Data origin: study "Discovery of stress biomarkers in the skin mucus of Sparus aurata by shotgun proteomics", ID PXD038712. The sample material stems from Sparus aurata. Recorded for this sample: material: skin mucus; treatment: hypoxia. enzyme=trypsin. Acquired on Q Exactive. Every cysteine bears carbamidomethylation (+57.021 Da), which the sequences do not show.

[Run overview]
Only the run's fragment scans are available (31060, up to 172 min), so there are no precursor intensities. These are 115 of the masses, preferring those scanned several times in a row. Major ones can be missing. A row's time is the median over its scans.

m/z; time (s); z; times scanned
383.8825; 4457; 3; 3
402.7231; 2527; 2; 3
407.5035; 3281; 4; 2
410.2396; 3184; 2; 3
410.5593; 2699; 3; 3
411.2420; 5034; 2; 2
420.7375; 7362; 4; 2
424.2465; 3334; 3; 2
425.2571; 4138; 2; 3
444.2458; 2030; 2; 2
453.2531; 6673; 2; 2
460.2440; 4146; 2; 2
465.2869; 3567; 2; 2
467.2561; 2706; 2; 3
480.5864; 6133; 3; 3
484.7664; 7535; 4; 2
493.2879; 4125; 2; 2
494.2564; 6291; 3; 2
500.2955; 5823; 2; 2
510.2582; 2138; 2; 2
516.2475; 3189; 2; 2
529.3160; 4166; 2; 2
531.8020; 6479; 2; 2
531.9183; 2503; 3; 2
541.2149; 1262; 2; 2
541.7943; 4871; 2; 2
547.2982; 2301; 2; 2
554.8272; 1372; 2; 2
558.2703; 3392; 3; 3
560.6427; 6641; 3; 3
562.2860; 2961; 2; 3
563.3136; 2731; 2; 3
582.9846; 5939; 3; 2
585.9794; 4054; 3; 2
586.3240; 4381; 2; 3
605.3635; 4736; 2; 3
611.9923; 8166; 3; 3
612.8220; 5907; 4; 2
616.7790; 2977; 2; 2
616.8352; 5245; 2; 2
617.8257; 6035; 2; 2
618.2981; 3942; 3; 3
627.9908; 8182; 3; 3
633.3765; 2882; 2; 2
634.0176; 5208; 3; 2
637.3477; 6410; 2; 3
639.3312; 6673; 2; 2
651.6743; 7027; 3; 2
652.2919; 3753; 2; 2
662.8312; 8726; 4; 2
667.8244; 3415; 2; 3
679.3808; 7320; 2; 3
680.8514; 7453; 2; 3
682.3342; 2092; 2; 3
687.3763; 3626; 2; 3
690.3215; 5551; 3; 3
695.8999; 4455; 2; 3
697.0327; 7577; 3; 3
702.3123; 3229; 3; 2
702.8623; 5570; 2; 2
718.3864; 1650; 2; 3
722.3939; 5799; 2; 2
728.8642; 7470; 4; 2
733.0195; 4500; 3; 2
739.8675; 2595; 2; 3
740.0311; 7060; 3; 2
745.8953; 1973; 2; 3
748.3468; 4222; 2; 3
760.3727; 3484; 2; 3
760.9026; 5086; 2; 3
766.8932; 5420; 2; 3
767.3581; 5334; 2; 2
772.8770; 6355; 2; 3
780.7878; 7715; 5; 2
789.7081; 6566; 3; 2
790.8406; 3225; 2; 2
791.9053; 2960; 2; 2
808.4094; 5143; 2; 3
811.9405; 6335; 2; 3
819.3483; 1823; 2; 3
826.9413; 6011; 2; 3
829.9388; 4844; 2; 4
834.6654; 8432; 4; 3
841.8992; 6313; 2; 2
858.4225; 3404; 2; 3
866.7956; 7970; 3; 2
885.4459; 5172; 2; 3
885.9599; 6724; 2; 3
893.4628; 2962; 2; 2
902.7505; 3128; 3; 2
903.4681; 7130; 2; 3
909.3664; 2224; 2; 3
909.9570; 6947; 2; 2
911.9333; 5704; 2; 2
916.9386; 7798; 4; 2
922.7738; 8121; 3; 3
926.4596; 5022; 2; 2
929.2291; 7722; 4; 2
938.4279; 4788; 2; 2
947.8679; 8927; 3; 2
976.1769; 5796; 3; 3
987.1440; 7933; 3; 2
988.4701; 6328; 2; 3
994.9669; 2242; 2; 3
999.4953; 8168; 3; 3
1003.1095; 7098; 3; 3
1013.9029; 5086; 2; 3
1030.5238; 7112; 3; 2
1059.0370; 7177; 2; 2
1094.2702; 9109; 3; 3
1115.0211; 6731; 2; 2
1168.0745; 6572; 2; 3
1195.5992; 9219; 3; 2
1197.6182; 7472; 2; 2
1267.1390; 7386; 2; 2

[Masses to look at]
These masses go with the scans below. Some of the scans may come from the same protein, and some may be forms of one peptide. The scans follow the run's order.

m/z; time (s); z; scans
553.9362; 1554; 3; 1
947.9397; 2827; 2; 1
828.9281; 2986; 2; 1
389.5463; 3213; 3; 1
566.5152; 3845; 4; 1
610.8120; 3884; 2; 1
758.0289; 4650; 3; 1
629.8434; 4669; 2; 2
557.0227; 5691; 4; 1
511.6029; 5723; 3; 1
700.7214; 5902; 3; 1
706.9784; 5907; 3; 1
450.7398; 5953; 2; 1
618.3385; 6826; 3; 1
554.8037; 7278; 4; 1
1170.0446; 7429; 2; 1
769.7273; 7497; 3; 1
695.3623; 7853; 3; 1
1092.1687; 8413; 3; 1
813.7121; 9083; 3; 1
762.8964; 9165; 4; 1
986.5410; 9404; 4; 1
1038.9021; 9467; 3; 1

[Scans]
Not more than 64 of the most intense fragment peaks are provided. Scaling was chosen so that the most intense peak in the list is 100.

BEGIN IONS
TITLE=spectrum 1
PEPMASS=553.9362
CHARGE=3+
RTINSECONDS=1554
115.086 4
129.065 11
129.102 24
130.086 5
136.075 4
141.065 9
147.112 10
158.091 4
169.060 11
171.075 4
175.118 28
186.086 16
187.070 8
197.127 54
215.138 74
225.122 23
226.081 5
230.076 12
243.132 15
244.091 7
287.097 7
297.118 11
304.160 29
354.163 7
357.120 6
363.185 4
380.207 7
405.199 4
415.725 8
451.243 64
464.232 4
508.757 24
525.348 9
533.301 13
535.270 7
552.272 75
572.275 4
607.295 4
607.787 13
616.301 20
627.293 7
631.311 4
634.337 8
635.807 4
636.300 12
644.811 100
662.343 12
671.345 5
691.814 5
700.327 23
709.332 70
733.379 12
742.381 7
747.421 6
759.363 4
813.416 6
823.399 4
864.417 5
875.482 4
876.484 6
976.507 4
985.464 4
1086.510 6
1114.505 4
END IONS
Fragment ions: y1+ 175.118 | y2+ 304.160 | y6++ 380.207 | y7++ 415.725 | y8++ 451.243 | y9++ 508.757 | y10++ 552.272 | y11++ 616.301 | y12++ 644.811 | y13++ 709.332 | b2+ 243.132 | y1-NH3+ 158.091 | y4-NH3+ 572.275 | y5-NH3+ 671.345 | y6-NH3+ 742.381 | y7-NH3+ 813.416 | y10-NH3+ 1086.510 | y11-H2O++ 607.295 | y11-NH3++ 607.787 | y12-H2O++ 635.807 | y12-NH3++ 636.300 | y13-H2O++ 700.327 | b2-H2O+ 225.122 | b3-H2O+ 354.163 | a2+ 215.138 | int EG-H2O 169.060 | int GQ 186.086 | int EG 187.070
ID: ELEGQSDAAAVREER, probability 0.99
Protein: Selenoprotein O (SELENOO, A0A671THU5)

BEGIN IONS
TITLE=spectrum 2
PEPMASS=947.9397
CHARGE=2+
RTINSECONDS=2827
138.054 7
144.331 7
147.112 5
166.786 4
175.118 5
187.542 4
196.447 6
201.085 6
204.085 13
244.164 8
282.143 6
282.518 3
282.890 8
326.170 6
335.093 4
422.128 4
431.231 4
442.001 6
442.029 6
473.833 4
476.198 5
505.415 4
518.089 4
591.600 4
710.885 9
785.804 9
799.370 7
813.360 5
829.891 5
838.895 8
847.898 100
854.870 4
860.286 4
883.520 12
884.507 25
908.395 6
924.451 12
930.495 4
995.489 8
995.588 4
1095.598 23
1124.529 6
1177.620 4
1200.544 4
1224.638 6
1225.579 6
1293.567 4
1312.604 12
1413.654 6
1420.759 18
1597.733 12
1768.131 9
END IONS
Fragment ions: y1+ 175.118 | y8+ 924.451 | y9+ 995.489 | y10+ 1124.529 | y11+ 1225.579 | y12+ 1312.604 | y13+ 1413.654 | y15+ 1597.733 | y15++ 799.370 | y16++ 847.898 | b2+ 201.085 | y16-H2O++ 838.895 | int PPS 282.143
ID: EAPPSTSTEASSYGQNLR, probability 0.99
Protein: E3 ubiquitin-protein ligase (UBR3, A0A671YUB5)

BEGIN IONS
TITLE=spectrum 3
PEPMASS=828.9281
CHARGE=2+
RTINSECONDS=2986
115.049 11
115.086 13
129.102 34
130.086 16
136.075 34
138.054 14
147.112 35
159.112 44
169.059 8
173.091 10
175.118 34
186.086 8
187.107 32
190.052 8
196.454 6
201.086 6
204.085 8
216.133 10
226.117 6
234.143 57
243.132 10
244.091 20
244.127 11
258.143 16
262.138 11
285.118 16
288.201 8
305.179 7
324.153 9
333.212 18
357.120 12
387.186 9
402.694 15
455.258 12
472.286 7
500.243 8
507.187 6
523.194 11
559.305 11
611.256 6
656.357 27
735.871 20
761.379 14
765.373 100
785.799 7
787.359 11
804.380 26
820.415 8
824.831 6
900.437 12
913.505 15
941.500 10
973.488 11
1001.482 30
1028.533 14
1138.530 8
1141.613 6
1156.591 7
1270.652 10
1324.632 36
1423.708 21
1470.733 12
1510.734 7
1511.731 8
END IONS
Fragment ions: y1+ 147.112 | y2+ 234.143 | y3+ 333.212 | y5+ 559.305 | y6+ 656.357 | y8+ 913.505 | y9+ 1028.533 | y10+ 1141.613 | y11+ 1270.652 | y13+ 1470.733 | y13++ 735.871 | b2+ 187.107 | b3+ 258.143 | b4+ 387.186 | b8+ 900.437 | b9+ 1001.482 | b12+ 1324.632 | b13+ 1423.708 | b14+ 1510.734 | y1-H2O+ 129.102 | y1-NH3+ 130.086 | y2-H2O+ 216.133 | a2+ 159.112 | a9+ 973.488 | p-NH3++ 820.415 | int AE-CO 173.091 | int AE 201.086 | int EL 243.132 | int PPE 324.153 | b14+ isotope 1511.731
ID: SVAEELDRTPPEVSK, probability 0.99
Protein: Splicing factor 3B subunit 3 (SF3B3, A0A671VBP0)

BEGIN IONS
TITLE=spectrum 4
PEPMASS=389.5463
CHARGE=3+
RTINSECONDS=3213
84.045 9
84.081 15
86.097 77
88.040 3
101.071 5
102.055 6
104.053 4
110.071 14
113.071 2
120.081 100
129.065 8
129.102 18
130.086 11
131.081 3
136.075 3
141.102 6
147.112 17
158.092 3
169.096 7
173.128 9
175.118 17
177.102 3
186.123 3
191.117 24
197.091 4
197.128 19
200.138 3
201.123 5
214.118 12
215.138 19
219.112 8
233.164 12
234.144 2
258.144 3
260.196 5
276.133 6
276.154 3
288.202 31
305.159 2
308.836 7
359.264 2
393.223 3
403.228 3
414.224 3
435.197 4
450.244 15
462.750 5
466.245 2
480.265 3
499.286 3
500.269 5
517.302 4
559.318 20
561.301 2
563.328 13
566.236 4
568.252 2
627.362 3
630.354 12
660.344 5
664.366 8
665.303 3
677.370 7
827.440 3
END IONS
Fragment ions: y1+ 147.112 | y2+ 260.196 | y3+ 359.264 | y5+ 627.362 | y7+ 827.440 | y7++ 414.224 | y8++ 462.750 | y8+++ 308.836 | y1-H2O+ 129.102 | y1-NH3+ 130.086 | a1+ 102.055 | a2+ 215.138 | int PAEH 435.197 | int PAEHM 566.236 | int PAEHMV 665.303 | E-H2O immonium 84.045 | K-NH3 immonium 84.081 | L/I immonium 86.097 | M immonium 104.053 | H immonium 110.071
ID: EIPAEHMVLK, probability 0.99
Protein: Protein transport protein Sec31A (SEC31B, A0A671XY19)
Apparently also in the isolation window: VNLGAFR (2+, m/z 388.72): y1+ 175.118 | b2+ 214.118 | y3+ 393.223 | y4+ 450.244 | y5+ 563.328 | y6+ 677.370

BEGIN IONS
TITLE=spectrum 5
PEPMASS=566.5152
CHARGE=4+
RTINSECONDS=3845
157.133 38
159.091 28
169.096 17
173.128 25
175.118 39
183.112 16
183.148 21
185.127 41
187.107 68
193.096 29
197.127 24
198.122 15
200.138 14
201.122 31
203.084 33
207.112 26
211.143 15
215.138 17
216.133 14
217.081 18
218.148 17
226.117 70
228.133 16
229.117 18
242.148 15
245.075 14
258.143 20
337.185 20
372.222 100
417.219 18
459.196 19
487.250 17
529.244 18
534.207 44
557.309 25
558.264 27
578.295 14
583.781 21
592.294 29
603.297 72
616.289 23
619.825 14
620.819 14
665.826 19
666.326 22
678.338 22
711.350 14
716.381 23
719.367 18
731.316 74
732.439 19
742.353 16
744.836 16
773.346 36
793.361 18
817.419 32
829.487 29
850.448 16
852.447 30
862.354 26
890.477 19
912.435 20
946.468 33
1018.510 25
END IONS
Fragment ions: y3+ 372.222 | y4+ 487.250 | y5+ 616.289 | y6+ 731.316 | y7+ 862.354 | b4+ 459.196 | b5+ 558.264 | b11++ 592.294 | b12++ 665.826 | y2-NH3+ 258.143 | b11-NH3++ 583.781 | b12++ isotope 666.326
ID: SSFHVKPQNSAFAMDEDPQK, probability 0.90
Protein: Zinc finger CCHC domain-containing protein 8 (ZCCHC8, A0A671VNI8)

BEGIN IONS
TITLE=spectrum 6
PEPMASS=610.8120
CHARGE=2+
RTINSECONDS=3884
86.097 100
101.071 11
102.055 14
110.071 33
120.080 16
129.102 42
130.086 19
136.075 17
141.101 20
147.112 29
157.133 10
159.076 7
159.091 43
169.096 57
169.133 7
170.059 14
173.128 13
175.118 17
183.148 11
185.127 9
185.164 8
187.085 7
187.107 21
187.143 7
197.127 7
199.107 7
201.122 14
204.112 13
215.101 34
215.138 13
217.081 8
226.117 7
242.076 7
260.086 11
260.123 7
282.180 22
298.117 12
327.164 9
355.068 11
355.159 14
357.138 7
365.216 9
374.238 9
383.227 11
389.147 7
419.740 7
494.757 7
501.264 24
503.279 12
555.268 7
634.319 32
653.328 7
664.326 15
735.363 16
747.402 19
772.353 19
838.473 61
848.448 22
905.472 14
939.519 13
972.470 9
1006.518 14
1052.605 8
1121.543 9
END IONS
Fragment ions: y1+ 147.112 | y3+ 374.238 | y4+ 503.279 | y5+ 634.319 | y6+ 747.402 | y7+ 848.448 | y8+ 905.472 | y9+ 1006.518 | y10+ 1121.543 | b2+ 215.101 | y1-H2O+ 129.102 | y1-NH3+ 130.086 | y9-H2O++ 494.757 | b4-H2O+ 355.159 | a2+ 187.107 | int TGT 260.123 | int MEQ 389.147 | L/I immonium 86.097 | Q immonium 101.071 | E immonium 102.055
ID: VDTGTIMEQVK, probability 0.99
Protein: Mitochondrial import inner membrane translocase subunit (Tim13, A0A0B4KJH9)

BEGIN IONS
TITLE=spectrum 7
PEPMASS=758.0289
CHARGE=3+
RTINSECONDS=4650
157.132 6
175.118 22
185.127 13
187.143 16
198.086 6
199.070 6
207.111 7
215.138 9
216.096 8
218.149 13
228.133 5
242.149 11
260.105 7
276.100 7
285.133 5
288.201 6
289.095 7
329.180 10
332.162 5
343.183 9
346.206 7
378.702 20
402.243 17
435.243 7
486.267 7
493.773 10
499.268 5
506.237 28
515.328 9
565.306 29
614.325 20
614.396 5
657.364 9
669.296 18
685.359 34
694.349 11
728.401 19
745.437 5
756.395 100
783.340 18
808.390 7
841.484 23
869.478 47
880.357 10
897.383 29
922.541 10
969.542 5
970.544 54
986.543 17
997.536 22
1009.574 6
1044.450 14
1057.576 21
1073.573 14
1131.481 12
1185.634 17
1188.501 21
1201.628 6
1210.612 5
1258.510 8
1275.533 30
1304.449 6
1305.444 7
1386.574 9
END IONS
Fragment ions: y2+ 218.149 | y3+ 346.206 | y4+ 506.237 | y5+ 669.296 | y6+ 783.340 | y7+ 897.383 | y8+ 1044.450 | y9+ 1131.481 | y10+ 1188.501 | y11+ 1275.533 | b4+ 486.267 | b5+ 614.325 | b6+ 685.359 | b6++ 343.183 | b7+ 756.395 | b7++ 378.702 | b8+ 869.478 | b8++ 435.243 | b9+ 997.536 | b9++ 499.268 | y3-NH3+ 329.180 | y7-NH3+ 880.357 | y11-NH3+ 1258.510 | y12-NH3+ 1386.574 | b12-H2O+ 1210.612 | a6+ 657.364 | a7+ 728.401 | a8+ 841.484 | a9+ 969.542 | int AL-CO 157.132 | int AL 185.127 | int QS-H2O 198.086 | int QS 216.096 | int LQ 242.149 | int CQ 289.095
ID: SRELQAALQSGSFNNYCQAK, probability 0.99
Protein: Protein transport protein Sec31A (SEC31B, A0A671XY19)
Apparently also in the isolation window: TLFHDDDDDDDMGAHSTSGADNEYNLR (4+, m/z 757.30): y1+ 175.118 | b2+ 215.138 | y2+ 288.201 | y3+ 402.243 | y4+ 565.306 | y5+ 694.349 | y6+ 808.390 | b11+ 1304.449

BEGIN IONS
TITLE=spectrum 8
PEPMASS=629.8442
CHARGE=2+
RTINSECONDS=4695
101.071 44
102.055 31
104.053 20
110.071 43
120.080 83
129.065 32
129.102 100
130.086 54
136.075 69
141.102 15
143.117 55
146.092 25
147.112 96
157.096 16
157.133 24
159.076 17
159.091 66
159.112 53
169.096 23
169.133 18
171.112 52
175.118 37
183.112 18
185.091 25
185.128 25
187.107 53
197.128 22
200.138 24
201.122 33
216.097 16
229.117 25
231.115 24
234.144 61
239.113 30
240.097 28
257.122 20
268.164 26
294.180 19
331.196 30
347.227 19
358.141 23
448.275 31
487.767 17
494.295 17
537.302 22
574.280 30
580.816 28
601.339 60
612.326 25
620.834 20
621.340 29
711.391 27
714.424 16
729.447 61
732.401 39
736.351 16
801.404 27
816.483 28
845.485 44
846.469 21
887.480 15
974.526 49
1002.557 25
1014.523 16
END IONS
Fragment ions: y1+ 147.112 | y2+ 234.144 | y3+ 347.227 | y4+ 448.275 | y7+ 729.447 | y8+ 816.483 | y9+ 1002.557 | b2+ 257.122 | y1-H2O+ 129.102 | y1-NH3+ 130.086 | b2-H2O+ 239.113 | b2-NH3+ 240.097 | a1+ 101.071 | p-H2O++ 620.834 | W immonium 159.091 | p-H2O++ isotope 621.340
ID: QQWSPALTISK, probability 0.99
Protein: E2 ubiquitin-conjugating enzyme (UBE2D1, A0A671YZP1)
Apparently also in the isolation window: VRPCVVYGGADIGQQIR (3+, m/z 630.00): y1+ 175.118 | y5+ 601.339 | b5+ 612.326 | b6+ 711.391 | y6+ 714.424 | y10+ 1014.523

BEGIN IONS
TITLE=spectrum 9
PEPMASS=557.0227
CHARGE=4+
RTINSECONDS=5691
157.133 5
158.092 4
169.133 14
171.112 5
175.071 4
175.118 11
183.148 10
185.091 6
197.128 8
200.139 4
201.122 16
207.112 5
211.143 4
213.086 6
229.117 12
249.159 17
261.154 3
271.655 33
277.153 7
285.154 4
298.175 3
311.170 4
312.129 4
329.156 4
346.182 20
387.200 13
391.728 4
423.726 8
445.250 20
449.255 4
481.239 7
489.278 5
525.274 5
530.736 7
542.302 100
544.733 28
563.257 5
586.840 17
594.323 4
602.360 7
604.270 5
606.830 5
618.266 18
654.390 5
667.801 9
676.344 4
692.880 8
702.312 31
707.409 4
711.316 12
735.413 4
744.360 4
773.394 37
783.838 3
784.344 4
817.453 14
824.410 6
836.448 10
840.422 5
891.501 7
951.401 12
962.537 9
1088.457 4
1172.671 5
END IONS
Fragment ions: y1+ 175.118 | y3+ 346.182 | y4+ 445.250 | y5+ 542.302 | y5++ 271.655 | b2+ 175.071 | b6+ 618.266 | b9+ 951.401 | b10+ 1088.457 | b10++ 544.733 | b12++ 667.801 | b13++ 711.316 | y1-NH3+ 158.092 | y3-NH3+ 329.156 | y5-NH3+ 525.274 | b13-H2O++ 702.312 | b14-H2O++ 783.838 | int VP-CO 169.133 | int VP 197.128 | int AK 200.139 | int PVN 311.170 | b14-H2O++ isotope 784.344
ID: SSAKDEDAFHFVSYVPVNGR, probability 0.99
Protein: Ubiquitin carboxyl-terminal hydrolase (UCHL5, A0A671VQX5)
Apparently also in the isolation window: LGNPDPIAGVVFRGEK (3+, m/z 556.97): b2+ 171.112 | b3+ 285.154 | y4+ 489.278 | y6+ 735.413 | y8+ 891.501 | y9+ 962.537 | y11+ 1172.671

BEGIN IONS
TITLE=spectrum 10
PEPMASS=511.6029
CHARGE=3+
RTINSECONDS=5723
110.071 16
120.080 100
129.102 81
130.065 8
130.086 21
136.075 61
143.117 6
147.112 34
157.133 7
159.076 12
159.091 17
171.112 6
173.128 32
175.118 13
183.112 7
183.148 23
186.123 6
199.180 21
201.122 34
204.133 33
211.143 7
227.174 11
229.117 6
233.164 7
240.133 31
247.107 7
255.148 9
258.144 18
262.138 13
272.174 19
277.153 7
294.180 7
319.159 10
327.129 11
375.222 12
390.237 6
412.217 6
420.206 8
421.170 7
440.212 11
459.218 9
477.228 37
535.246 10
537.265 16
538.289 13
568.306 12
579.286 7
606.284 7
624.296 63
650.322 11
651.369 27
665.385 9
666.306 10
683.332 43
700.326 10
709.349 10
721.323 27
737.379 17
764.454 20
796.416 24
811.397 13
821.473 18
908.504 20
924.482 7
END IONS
Fragment ions: y1+ 147.112 | y2+ 204.133 | y3+ 319.159 | y4+ 420.206 | y5+ 477.228 | y6+ 624.296 | y7+ 737.379 | b2+ 229.117 | b6+ 683.332 | b7+ 796.416 | y1-H2O+ 129.102 | y1-NH3+ 130.086 | y2-H2O+ 186.123 | y5-H2O+ 459.218 | y6-H2O+ 606.284 | b6-NH3+ 666.306 | a2+ 201.122 | int PDN 327.129 | int FGTD 421.170 | int PDNI 440.212 | F immonium 120.080
ID: DLKPDNILFGTDGK, probability 0.99
Protein: Eukaryotic translation initiation factor 2-alpha kinase 2 (A0A671VI25)
Apparently also in the isolation window: GSLIIYLDK (2+, m/z 511.30): b3+ 258.144 | y2+ 262.138 | y3+ 375.222 | y5+ 651.369 | y6+ 764.454

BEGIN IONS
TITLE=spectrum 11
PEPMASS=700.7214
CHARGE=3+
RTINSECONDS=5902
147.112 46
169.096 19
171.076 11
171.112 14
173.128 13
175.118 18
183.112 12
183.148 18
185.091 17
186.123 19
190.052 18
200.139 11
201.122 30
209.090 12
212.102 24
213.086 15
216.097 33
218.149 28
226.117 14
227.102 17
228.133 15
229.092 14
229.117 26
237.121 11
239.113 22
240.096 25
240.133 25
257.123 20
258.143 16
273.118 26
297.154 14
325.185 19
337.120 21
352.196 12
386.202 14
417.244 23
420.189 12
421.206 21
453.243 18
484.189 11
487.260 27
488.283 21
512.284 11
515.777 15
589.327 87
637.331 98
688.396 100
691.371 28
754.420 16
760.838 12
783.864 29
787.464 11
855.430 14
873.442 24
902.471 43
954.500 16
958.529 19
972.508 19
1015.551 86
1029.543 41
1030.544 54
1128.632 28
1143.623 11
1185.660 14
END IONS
Fragment ions: y1+ 147.112 | y2+ 218.149 | y4+ 417.244 | y5+ 488.283 | y6+ 589.327 | y7+ 688.396 | y8+ 787.464 | y10+ 958.529 | y11+ 1015.551 | y12+ 1128.632 | b2+ 258.143 | b3+ 421.206 | b7+ 873.442 | b8+ 972.508 | y2-H2O+ 200.139 | y2-NH3+ 201.122 | b2-H2O+ 240.133 | b7-H2O+ 855.430 | b8-H2O+ 954.500 | int IGG 228.133 | int GGN 229.092 | int PNL 325.185 | int PNLQ 453.243
ID: EKYPNLQVIGGNVVTAAQAK, probability 0.99
Protein: Inosine-5'-monophosphate dehydrogenase (IMPDH2, A0A671YW46)

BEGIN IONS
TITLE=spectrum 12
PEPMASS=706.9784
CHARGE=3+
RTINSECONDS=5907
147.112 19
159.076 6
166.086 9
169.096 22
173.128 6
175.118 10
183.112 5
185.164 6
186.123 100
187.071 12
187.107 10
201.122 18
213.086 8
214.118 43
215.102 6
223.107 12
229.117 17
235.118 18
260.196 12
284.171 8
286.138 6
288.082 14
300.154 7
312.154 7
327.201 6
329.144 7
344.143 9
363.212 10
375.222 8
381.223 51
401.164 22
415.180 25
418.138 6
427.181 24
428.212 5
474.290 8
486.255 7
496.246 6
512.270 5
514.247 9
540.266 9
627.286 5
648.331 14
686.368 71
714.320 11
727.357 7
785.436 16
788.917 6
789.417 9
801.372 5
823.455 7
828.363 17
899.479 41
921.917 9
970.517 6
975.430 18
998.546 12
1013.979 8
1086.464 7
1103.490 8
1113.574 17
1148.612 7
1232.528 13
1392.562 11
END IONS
Fragment ions: y1+ 147.112 | y2+ 284.171 | y3+ 381.223 | y4+ 496.246 | y5+ 627.286 | y6+ 714.320 | y7+ 828.363 | y8+ 975.430 | y9+ 1103.490 | y10+ 1232.528 | y11+ 1392.562 | b2+ 214.118 | b3+ 327.201 | b7+ 727.357 | y3-H2O+ 363.212 | y9-NH3+ 1086.464 | a2+ 186.123 | int IDG 286.138 | int DGD 288.082 | int IDGD 401.164 | int CEQ 418.138
ID: NVIDGDLCEQFNSMDPHK, probability 0.99
Protein: Splicing factor 3B subunit 3 (SF3B3, A0A671VBP0)
Apparently also in the isolation window: ADIDVNVPDVDIK (2+, m/z 706.87): b2+ 187.071 | y2+ 260.196 | b3+ 300.154 | y3+ 375.222 | b4+ 415.180 | y4+ 474.290 | b5+ 514.247 | y6+ 686.368 | y7+ 785.436 | y8+ 899.479 | y9+ 998.546 | y10+ 1113.574

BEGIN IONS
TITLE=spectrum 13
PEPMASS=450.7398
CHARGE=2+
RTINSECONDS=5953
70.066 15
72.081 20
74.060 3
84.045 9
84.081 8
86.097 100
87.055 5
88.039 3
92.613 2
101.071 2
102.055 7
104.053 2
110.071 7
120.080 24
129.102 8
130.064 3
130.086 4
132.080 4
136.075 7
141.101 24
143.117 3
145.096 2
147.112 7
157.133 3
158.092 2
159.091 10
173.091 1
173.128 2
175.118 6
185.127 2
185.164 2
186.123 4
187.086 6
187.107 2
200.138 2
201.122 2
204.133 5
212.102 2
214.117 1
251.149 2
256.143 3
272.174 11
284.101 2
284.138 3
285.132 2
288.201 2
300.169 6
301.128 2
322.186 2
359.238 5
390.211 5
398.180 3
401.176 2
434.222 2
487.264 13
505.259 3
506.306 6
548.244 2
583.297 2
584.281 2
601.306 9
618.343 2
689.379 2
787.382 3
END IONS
Fragment ions: y1+ 147.112 | y2+ 204.133 | y3+ 390.211 | y4+ 487.264 | y5+ 601.306 | y6+ 787.382 | b2+ 300.169 | y1-H2O+ 129.102 | y1-NH3+ 130.086 | y2-H2O+ 186.123 | y2-NH3+ 187.107 | y5-NH3+ 584.281 | a2+ 272.174 | int NP 212.102 | int PW-CO 256.143 | int PW 284.138 | int WN 301.128 | int WNP 398.180 | P immonium 70.066 | K-NH3 immonium 84.081 | L/I immonium 86.097 | N immonium 87.055 | W immonium 159.091
ID: LWNPWGK, probability 0.99
Protein: Calpain-1 catalytic subunit-like (LOC115565931, A0A671WT99)

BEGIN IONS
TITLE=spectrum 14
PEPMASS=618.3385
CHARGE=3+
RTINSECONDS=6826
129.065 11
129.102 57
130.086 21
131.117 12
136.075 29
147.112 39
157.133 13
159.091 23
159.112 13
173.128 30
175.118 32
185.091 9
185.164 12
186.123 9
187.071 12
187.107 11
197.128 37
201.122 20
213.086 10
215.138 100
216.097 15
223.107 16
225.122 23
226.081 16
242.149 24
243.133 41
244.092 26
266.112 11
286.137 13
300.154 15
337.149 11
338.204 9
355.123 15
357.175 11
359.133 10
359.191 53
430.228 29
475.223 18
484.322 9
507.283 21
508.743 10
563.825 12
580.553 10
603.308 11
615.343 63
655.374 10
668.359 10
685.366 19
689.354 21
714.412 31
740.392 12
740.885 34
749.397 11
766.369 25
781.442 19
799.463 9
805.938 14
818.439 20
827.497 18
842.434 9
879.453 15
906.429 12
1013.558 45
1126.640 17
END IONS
Fragment ions: y1+ 147.112 | y3+ 359.191 | y4+ 430.228 | y6+ 615.343 | y7+ 714.412 | y8+ 827.497 | y10+ 1013.558 | y10++ 507.283 | y11+ 1126.640 | y11++ 563.825 | y13++ 685.366 | y14++ 749.397 | y15++ 805.938 | b2+ 243.133 | y1-H2O+ 129.102 | y1-NH3+ 130.086 | y14-H2O++ 740.392 | y14-NH3++ 740.885 | b2-H2O+ 225.122 | b3-H2O+ 338.204 | b8-H2O+ 879.453 | a2+ 215.138 | int PD-CO 185.091 | int GK 186.123 | int GE 187.071 | int PD 213.086 | int NE-CO 216.097 | int NE-H2O 226.081 | int LQ 242.149 | int NE 244.092 | int ELG 300.154 | int NEL 357.175
ID: ELLQNELGELVGKAPDK, probability 0.99
Protein: Protein S100 (LOC115578391, A0A671USG8)

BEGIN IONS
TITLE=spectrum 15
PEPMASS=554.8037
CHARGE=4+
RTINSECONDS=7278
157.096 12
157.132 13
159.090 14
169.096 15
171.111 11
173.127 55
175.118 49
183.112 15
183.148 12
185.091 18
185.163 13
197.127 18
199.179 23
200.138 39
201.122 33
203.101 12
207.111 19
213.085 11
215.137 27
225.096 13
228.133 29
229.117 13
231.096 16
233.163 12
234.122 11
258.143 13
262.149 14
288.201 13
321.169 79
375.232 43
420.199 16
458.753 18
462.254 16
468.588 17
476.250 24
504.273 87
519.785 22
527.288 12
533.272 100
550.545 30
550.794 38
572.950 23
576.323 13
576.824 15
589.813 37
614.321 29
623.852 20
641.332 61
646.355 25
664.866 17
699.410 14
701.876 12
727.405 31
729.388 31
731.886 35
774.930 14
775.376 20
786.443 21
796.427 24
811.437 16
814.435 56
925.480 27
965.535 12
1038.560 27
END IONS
Fragment ions: y1+ 175.118 | y2+ 262.149 | y3+ 375.232 | y4+ 504.273 | y5+ 641.332 | y5++ 321.169 | y7+ 811.437 | y8+ 925.480 | y9+ 1038.560 | y9++ 519.785 | y10++ 576.323 | y12++ 701.876 | b4+ 527.288 | b5+ 614.321 | b6+ 727.405 | b7+ 814.435 | b8++ 476.250 | b9++ 533.272 | b10++ 589.813 | b11++ 646.355 | b13++ 731.886 | b7-H2O+ 796.427 | a6+ 699.410 | a7+ 786.443 | p-NH3++++ 550.545 | int GL 171.111 | int SL-CO 173.127 | int SL-H2O 183.112 | int NI-CO 200.138 | int SL 201.122 | int SH 225.096 | int NI 228.133 | p-NH3++++ isotope 550.794 | y10++ isotope 576.824
ID: LREQSLSHNILNGLHEISR, probability 0.99
Protein: Protein transport protein Sec31A (SEC31B, A0A671XY19)

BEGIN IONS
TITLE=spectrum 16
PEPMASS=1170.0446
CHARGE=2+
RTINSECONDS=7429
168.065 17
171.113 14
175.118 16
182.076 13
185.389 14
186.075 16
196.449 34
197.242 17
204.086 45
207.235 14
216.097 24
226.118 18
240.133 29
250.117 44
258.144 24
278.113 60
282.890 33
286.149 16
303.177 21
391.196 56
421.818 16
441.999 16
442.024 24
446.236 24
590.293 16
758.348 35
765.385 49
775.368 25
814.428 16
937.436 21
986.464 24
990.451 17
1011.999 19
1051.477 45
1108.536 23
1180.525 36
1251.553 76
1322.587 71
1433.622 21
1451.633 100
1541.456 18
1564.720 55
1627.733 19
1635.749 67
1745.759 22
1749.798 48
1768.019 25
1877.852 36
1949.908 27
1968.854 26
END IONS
Fragment ions: y1+ 175.118 | y2+ 303.177 | y6+ 765.385 | y8+ 937.436 | y9+ 1051.477 | y10+ 1180.525 | y11+ 1251.553 | y12+ 1322.587 | y13+ 1451.633 | y14+ 1564.720 | y15+ 1635.749 | y16+ 1749.798 | y17+ 1877.852 | b2+ 278.113 | b3+ 391.196 | b5+ 590.293 | b7+ 775.368 | y2-NH3+ 286.149 | y13-H2O+ 1433.622 | b7-NH3+ 758.348 | a2+ 250.117
ID: NYIAQNAIEAAENGDFSEVQR, probability 0.99
Protein: Selenoprotein O (SELENOO, A0A671THU5)

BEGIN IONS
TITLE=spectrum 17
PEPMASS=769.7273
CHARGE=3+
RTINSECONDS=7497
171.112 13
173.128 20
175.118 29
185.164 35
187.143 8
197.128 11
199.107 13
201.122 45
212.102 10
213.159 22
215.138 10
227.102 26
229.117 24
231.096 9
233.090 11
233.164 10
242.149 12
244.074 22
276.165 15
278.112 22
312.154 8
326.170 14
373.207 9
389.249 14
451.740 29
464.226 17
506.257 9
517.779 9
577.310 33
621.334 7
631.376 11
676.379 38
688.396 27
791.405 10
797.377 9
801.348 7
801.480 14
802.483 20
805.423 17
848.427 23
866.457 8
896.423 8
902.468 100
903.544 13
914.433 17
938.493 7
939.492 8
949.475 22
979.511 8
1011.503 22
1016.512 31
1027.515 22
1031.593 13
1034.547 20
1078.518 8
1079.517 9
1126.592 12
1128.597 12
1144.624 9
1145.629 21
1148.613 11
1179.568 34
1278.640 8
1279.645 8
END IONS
Fragment ions: y1+ 175.118 | y4+ 464.226 | y5+ 577.310 | y6+ 676.379 | y7+ 805.423 | y8+ 902.468 | y8++ 451.740 | y9+ 1016.512 | y10+ 1179.568 | y11+ 1278.640 | b2+ 213.159 | b12+ 1128.597 | b9-H2O+ 797.377 | b11-H2O+ 1011.503 | a2+ 185.164 | int PEV 326.170 | int GTLT 373.207 | y11+ isotope 1279.645
ID: LVGGSENGTLTVYNPEVIMSAR, probability 0.90
Protein: Protein transport protein Sec31A (SEC31B, A0A671XY19)

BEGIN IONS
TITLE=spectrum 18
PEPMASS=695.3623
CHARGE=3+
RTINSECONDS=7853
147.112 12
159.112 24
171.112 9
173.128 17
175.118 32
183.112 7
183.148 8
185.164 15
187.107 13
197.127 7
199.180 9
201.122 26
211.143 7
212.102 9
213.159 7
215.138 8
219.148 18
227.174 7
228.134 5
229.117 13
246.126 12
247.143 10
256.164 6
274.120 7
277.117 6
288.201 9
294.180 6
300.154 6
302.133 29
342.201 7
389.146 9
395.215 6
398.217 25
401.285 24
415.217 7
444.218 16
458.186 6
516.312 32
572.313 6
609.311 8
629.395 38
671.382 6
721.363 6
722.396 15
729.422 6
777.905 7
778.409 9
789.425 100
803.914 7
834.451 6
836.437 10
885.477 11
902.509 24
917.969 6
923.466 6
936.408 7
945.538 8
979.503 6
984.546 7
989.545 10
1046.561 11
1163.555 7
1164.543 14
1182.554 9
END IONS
Fragment ions: y1+ 175.118 | y2+ 288.201 | y3+ 401.285 | y4+ 516.312 | y5+ 629.395 | y6+ 789.425 | y6++ 395.215 | y7+ 902.509 | y8+ 989.545 | y9+ 1046.561 | b3+ 398.217 | b5+ 609.311 | b6+ 722.396 | b7+ 836.437 | b8+ 923.466 | y7-NH3+ 885.477 | b11-H2O+ 1163.555 | b11-NH3+ 1164.543 | int SI-CO 173.128 | int SI-H2O 183.112 | int IL-CO 199.180 | int SI 201.122 | int PN 212.102 | int IL 227.174 | int NI 228.134 | int LD 229.117 | int IC-CO 246.126 | int IC 274.120 | int LDI 342.201 | int CLD 389.146
ID: IFHPNINSNGSICLDILR picked at isotope +1, probability 0.45 or IFHPNINSN[+0.9840]GSICLDILR, probability 0.45
Protein: E2 ubiquitin-conjugating enzyme (UBE2D1, A0A671YZP1)

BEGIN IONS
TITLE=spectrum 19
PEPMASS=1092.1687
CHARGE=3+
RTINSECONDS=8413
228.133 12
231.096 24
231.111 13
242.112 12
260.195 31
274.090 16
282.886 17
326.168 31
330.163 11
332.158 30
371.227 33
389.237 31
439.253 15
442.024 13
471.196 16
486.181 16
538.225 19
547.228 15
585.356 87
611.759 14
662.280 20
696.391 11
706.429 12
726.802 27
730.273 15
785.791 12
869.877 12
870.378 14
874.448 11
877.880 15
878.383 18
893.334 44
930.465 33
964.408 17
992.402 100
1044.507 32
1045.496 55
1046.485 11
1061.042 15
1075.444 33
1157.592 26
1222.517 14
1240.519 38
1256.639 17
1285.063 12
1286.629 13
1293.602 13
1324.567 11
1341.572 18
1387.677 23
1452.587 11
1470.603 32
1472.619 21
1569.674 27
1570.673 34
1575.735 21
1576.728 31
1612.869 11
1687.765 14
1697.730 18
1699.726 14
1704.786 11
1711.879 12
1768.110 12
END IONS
Fragment ions: -
ID: no peptide assigned

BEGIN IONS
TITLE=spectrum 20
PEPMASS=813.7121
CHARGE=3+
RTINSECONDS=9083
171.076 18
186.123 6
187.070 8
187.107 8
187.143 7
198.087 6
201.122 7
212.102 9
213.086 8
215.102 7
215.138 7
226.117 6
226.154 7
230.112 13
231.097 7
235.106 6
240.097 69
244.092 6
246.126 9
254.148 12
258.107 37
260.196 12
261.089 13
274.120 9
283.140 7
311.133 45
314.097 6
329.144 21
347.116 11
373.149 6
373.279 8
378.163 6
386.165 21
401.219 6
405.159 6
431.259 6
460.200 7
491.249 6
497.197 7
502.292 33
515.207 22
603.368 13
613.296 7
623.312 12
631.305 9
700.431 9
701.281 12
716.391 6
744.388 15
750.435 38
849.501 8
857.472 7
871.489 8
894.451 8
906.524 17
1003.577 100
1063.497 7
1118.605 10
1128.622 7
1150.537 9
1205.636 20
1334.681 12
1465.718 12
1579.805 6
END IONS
Fragment ions: y2+ 260.196 | y3+ 373.279 | y3++ 187.143 | y5+ 603.368 | y6+ 750.435 | y7+ 849.501 | y8+ 906.524 | y9+ 1003.577 | y9++ 502.292 | y10+ 1118.605 | y11+ 1205.636 | y12+ 1334.681 | y13+ 1465.718 | b2+ 171.076 | b3+ 258.107 | b4+ 329.144 | b5+ 386.165 | b6+ 515.207 | b7+ 701.281 | b3-H2O+ 240.097 | b4-H2O+ 311.133 | b6-H2O+ 497.197 | a3+ 230.112 | int GE 187.070 | int DP 213.086 | int TE 231.097 | int CL-CO 246.126 | int PGV 254.148 | int ME 261.089 | int CL 274.120 | int WC 347.116 | int GEW 373.149 | int FTE 378.163 | int PGVF 401.219 | int CLM 405.159 | int WCL 460.200 | int FTEL 491.249 | int PGVFTE 631.305
ID: [+42.0106]-AGSAGEWCLMESDPGVFTELIK, probability 0.99
Protein: Ubiquitin carboxyl-terminal hydrolase (UCHL5, A0A671VQX5)

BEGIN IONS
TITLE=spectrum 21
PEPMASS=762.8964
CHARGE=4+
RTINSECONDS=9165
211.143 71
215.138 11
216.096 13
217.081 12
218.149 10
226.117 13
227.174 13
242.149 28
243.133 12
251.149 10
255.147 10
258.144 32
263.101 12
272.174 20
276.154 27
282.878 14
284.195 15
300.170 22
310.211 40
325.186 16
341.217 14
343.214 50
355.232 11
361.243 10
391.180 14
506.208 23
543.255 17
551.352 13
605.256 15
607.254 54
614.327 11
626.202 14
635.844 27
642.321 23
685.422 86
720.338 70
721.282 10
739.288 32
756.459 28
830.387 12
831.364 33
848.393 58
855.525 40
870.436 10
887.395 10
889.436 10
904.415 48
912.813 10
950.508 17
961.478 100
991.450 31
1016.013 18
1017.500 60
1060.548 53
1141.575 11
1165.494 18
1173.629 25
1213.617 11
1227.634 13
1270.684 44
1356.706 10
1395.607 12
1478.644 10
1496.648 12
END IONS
Fragment ions: y3+ 361.243 | y7+ 685.422 | y7++ 343.214 | y8+ 756.459 | y9+ 855.525 | b5+ 626.202 | b6+ 739.288 | b10+ 1165.494 | b12+ 1395.607 | b13+ 1496.648 | b17++ 991.450 | b6-H2O+ 721.282 | b13-H2O+ 1478.644 | int PAG 226.117 | int GVT 258.144 | int PAGV 325.186
ID: EEDHDLPLSEVMTKLEDLVVAPAGVTLK, probability 0.90
Protein: Inosine-5'-monophosphate dehydrogenase (IMPDH2, A0A671YW46)

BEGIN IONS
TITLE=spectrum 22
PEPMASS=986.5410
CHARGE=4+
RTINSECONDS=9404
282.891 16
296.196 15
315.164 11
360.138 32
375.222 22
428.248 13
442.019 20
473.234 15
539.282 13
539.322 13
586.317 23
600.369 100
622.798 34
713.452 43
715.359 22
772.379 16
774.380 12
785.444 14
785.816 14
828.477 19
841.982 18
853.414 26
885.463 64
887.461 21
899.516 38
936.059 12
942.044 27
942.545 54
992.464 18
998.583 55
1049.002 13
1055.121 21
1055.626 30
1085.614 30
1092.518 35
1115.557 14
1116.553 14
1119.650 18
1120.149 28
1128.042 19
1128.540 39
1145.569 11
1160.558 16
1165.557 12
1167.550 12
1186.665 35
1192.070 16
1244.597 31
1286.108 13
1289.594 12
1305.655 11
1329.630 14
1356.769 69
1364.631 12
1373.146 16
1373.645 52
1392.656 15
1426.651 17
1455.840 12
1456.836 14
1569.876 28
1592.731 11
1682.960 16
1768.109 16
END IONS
Fragment ions: y3+ 375.222 | y5+ 600.369 | y6+ 713.452 | y7+ 828.477 | y8+ 899.516 | y9+ 998.583 | y10+ 1085.614 | y11+ 1186.665 | y13+ 1356.769 | y14+ 1455.840 | y15+ 1569.876 | y15++ 785.444 | y16+ 1682.960 | y16++ 841.982 | y18++ 942.044 | y20++ 1055.121 | y21++ 1119.650 | b5+ 473.234 | b6+ 586.317 | b7+ 715.359 | b8+ 772.379 | b9+ 885.463 | b11+ 1115.557 | b12+ 1244.597 | b12++ 622.798 | b15+ 1592.731 | b16++ 853.414 | b13-H2O+ 1373.645 | int EGK 315.164 | int TEE 360.138 | int EGKI 428.248 | y18++ isotope 942.545 | y20++ isotope 1055.626 | b11+ isotope 1116.553 | y21++ isotope 1120.149 | y14+ isotope 1456.836
ID: TGEGKIEGITEEFSNLELLSLINVGLTSVADIPKLDK, probability 0.90
Protein: Acidic leucine-rich nuclear phosphoprotein 32 family member (LOC115590221, A0A671UQS4)

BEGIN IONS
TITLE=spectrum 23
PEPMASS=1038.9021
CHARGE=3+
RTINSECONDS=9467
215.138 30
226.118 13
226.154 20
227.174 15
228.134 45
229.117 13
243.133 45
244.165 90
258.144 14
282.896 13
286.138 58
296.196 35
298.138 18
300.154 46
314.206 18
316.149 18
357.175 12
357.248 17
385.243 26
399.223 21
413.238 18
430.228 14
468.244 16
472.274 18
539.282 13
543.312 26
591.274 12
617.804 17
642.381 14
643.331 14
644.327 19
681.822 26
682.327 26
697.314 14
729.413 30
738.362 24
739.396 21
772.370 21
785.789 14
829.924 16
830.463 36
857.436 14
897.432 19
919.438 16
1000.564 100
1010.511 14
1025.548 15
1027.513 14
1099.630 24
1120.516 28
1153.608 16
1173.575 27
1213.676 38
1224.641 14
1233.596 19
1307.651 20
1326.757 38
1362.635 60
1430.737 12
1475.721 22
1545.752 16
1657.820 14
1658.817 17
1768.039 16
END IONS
Fragment ions: y2+ 244.165 | y3+ 357.248 | y4+ 472.274 | y5+ 543.312 | y6+ 642.381 | y7+ 729.413 | y8+ 830.463 | y10+ 1000.564 | y11+ 1099.630 | y12+ 1213.676 | y13+ 1326.757 | b2+ 243.133 | b3+ 300.154 | b4+ 413.238 | b6+ 643.331 | b7+ 772.370 | b8+ 919.438 | b10+ 1120.516 | b11+ 1233.596 | b12+ 1362.635 | b13+ 1475.721 | y2-H2O+ 226.154 | b15-H2O+ 1657.820 | b15-NH3+ 1658.817 | a2+ 215.138 | a4+ 385.243 | int LL 227.174 | int NL 228.134 | int DI 229.117 | int SVA 258.144 | int VAD 286.138 | int LLS-H2O 296.196 | int LLS 314.206 | int NLE 357.175 | int VADI 399.223
ID: IEGITEEFSNLELLSLINVGLTSVADIPK, probability 0.99
Protein: Acidic leucine-rich nuclear phosphoprotein 32 family member (LOC115590221, A0A671UQS4)

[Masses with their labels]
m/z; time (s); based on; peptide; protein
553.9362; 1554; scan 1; ELEGQSDAAAVREER; SELENOO
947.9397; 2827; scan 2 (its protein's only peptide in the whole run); EAPPSTSTEASSYGQNLR; UBR3 (rests on one peptide)
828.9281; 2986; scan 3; SVAEELDRTPPEVSK; SF3B3
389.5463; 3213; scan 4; EIPAEHMVLK; SEC31B
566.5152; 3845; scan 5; SSFHVKPQNSAFAMDEDPQK; ZCCHC8
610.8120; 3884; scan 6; VDTGTIMEQVK; Tim13
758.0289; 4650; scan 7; SRELQAALQSGSFNNYCQAK; SEC31B
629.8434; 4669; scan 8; QQWSPALTISK; UBE2D1
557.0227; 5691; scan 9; SSAKDEDAFHFVSYVPVNGR; UCHL5
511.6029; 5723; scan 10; DLKPDNILFGTDGK; Eukaryotic translation initiation factor 2-alpha kinase 2 (A0A671VI25)
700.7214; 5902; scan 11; EKYPNLQVIGGNVVTAAQAK; IMPDH2
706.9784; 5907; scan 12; NVIDGDLCEQFNSMDPHK; SF3B3
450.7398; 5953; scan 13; LWNPWGK; Calpain-1 catalytic subunit-like (A0A671WT99)
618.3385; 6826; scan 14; ELLQNELGELVGKAPDK; Protein S100 (A0A671USG8)
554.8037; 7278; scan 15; LREQSLSHNILNGLHEISR; SEC31B
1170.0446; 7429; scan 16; NYIAQNAIEAAENGDFSEVQR; SELENOO
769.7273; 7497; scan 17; LVGGSENGTLTVYNPEVIMSAR; SEC31B
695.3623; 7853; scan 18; IFHPNINSNGSICLDILR picked at isotope +1 (uncertain); UBE2D1
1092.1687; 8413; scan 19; unassigned; -
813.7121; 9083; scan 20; [+42.0106]-AGSAGEWCLMESDPGVFTELIK; UCHL5
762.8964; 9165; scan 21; EEDHDLPLSEVMTKLEDLVVAPAGVTLK; IMPDH2
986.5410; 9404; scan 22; TGEGKIEGITEEFSNLELLSLINVGLTSVADIPKLDK; Acidic leucine-rich nuclear phosphoprotein 32 family member (A0A671UQS4)
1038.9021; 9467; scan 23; IEGITEEFSNLELLSLINVGLTSVADIPK; Acidic leucine-rich nuclear phosphoprotein 32 family member (A0A671UQS4)

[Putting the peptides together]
- Scans 1 and 16: 2 peptides of Selenoprotein O (SELENOO, A0A671THU5). These scans cover residues 575-589 and 604-624 of its 691 residues.
- Scans 3 and 12: 2 peptides of Splicing factor 3B subunit 3 (SF3B3, A0A671VBP0). These scans cover residues 1172-1189 and 1192-1206 of its 1217 residues.
- Scans 4, 7, 15 and 17: 4 peptides of Protein transport protein Sec31A (SEC31B, A0A671XY19). These scans cover residues 88-109, 441-460, 1097-1106 and 1143-1161 of its 1206 residues.
- Scans 8 and 18: 2 peptides of E2 ubiquitin-conjugating enzyme (UBE2D1, A0A671YZP1). These scans cover residues 73-101 of its 147 residues.
- Scans 9 and 20: 2 peptides of Ubiquitin carboxyl-terminal hydrolase (UCHL5, A0A671VQX5). These scans cover residues 2-23 and 155-174 of its 339 residues.
- Scans 11 and 21: 2 peptides of Inosine-5'-monophosphate dehydrogenase (IMPDH2, A0A671YW46). These scans cover residues 197-224 and 321-340 of its 543 residues.
- Scans 22 and 23: 2 peptides of Acidic leucine-rich nuclear phosphoprotein 32 family member (LOC115590221, A0A671UQS4). These scans cover residues 29-65 of its 254 residues.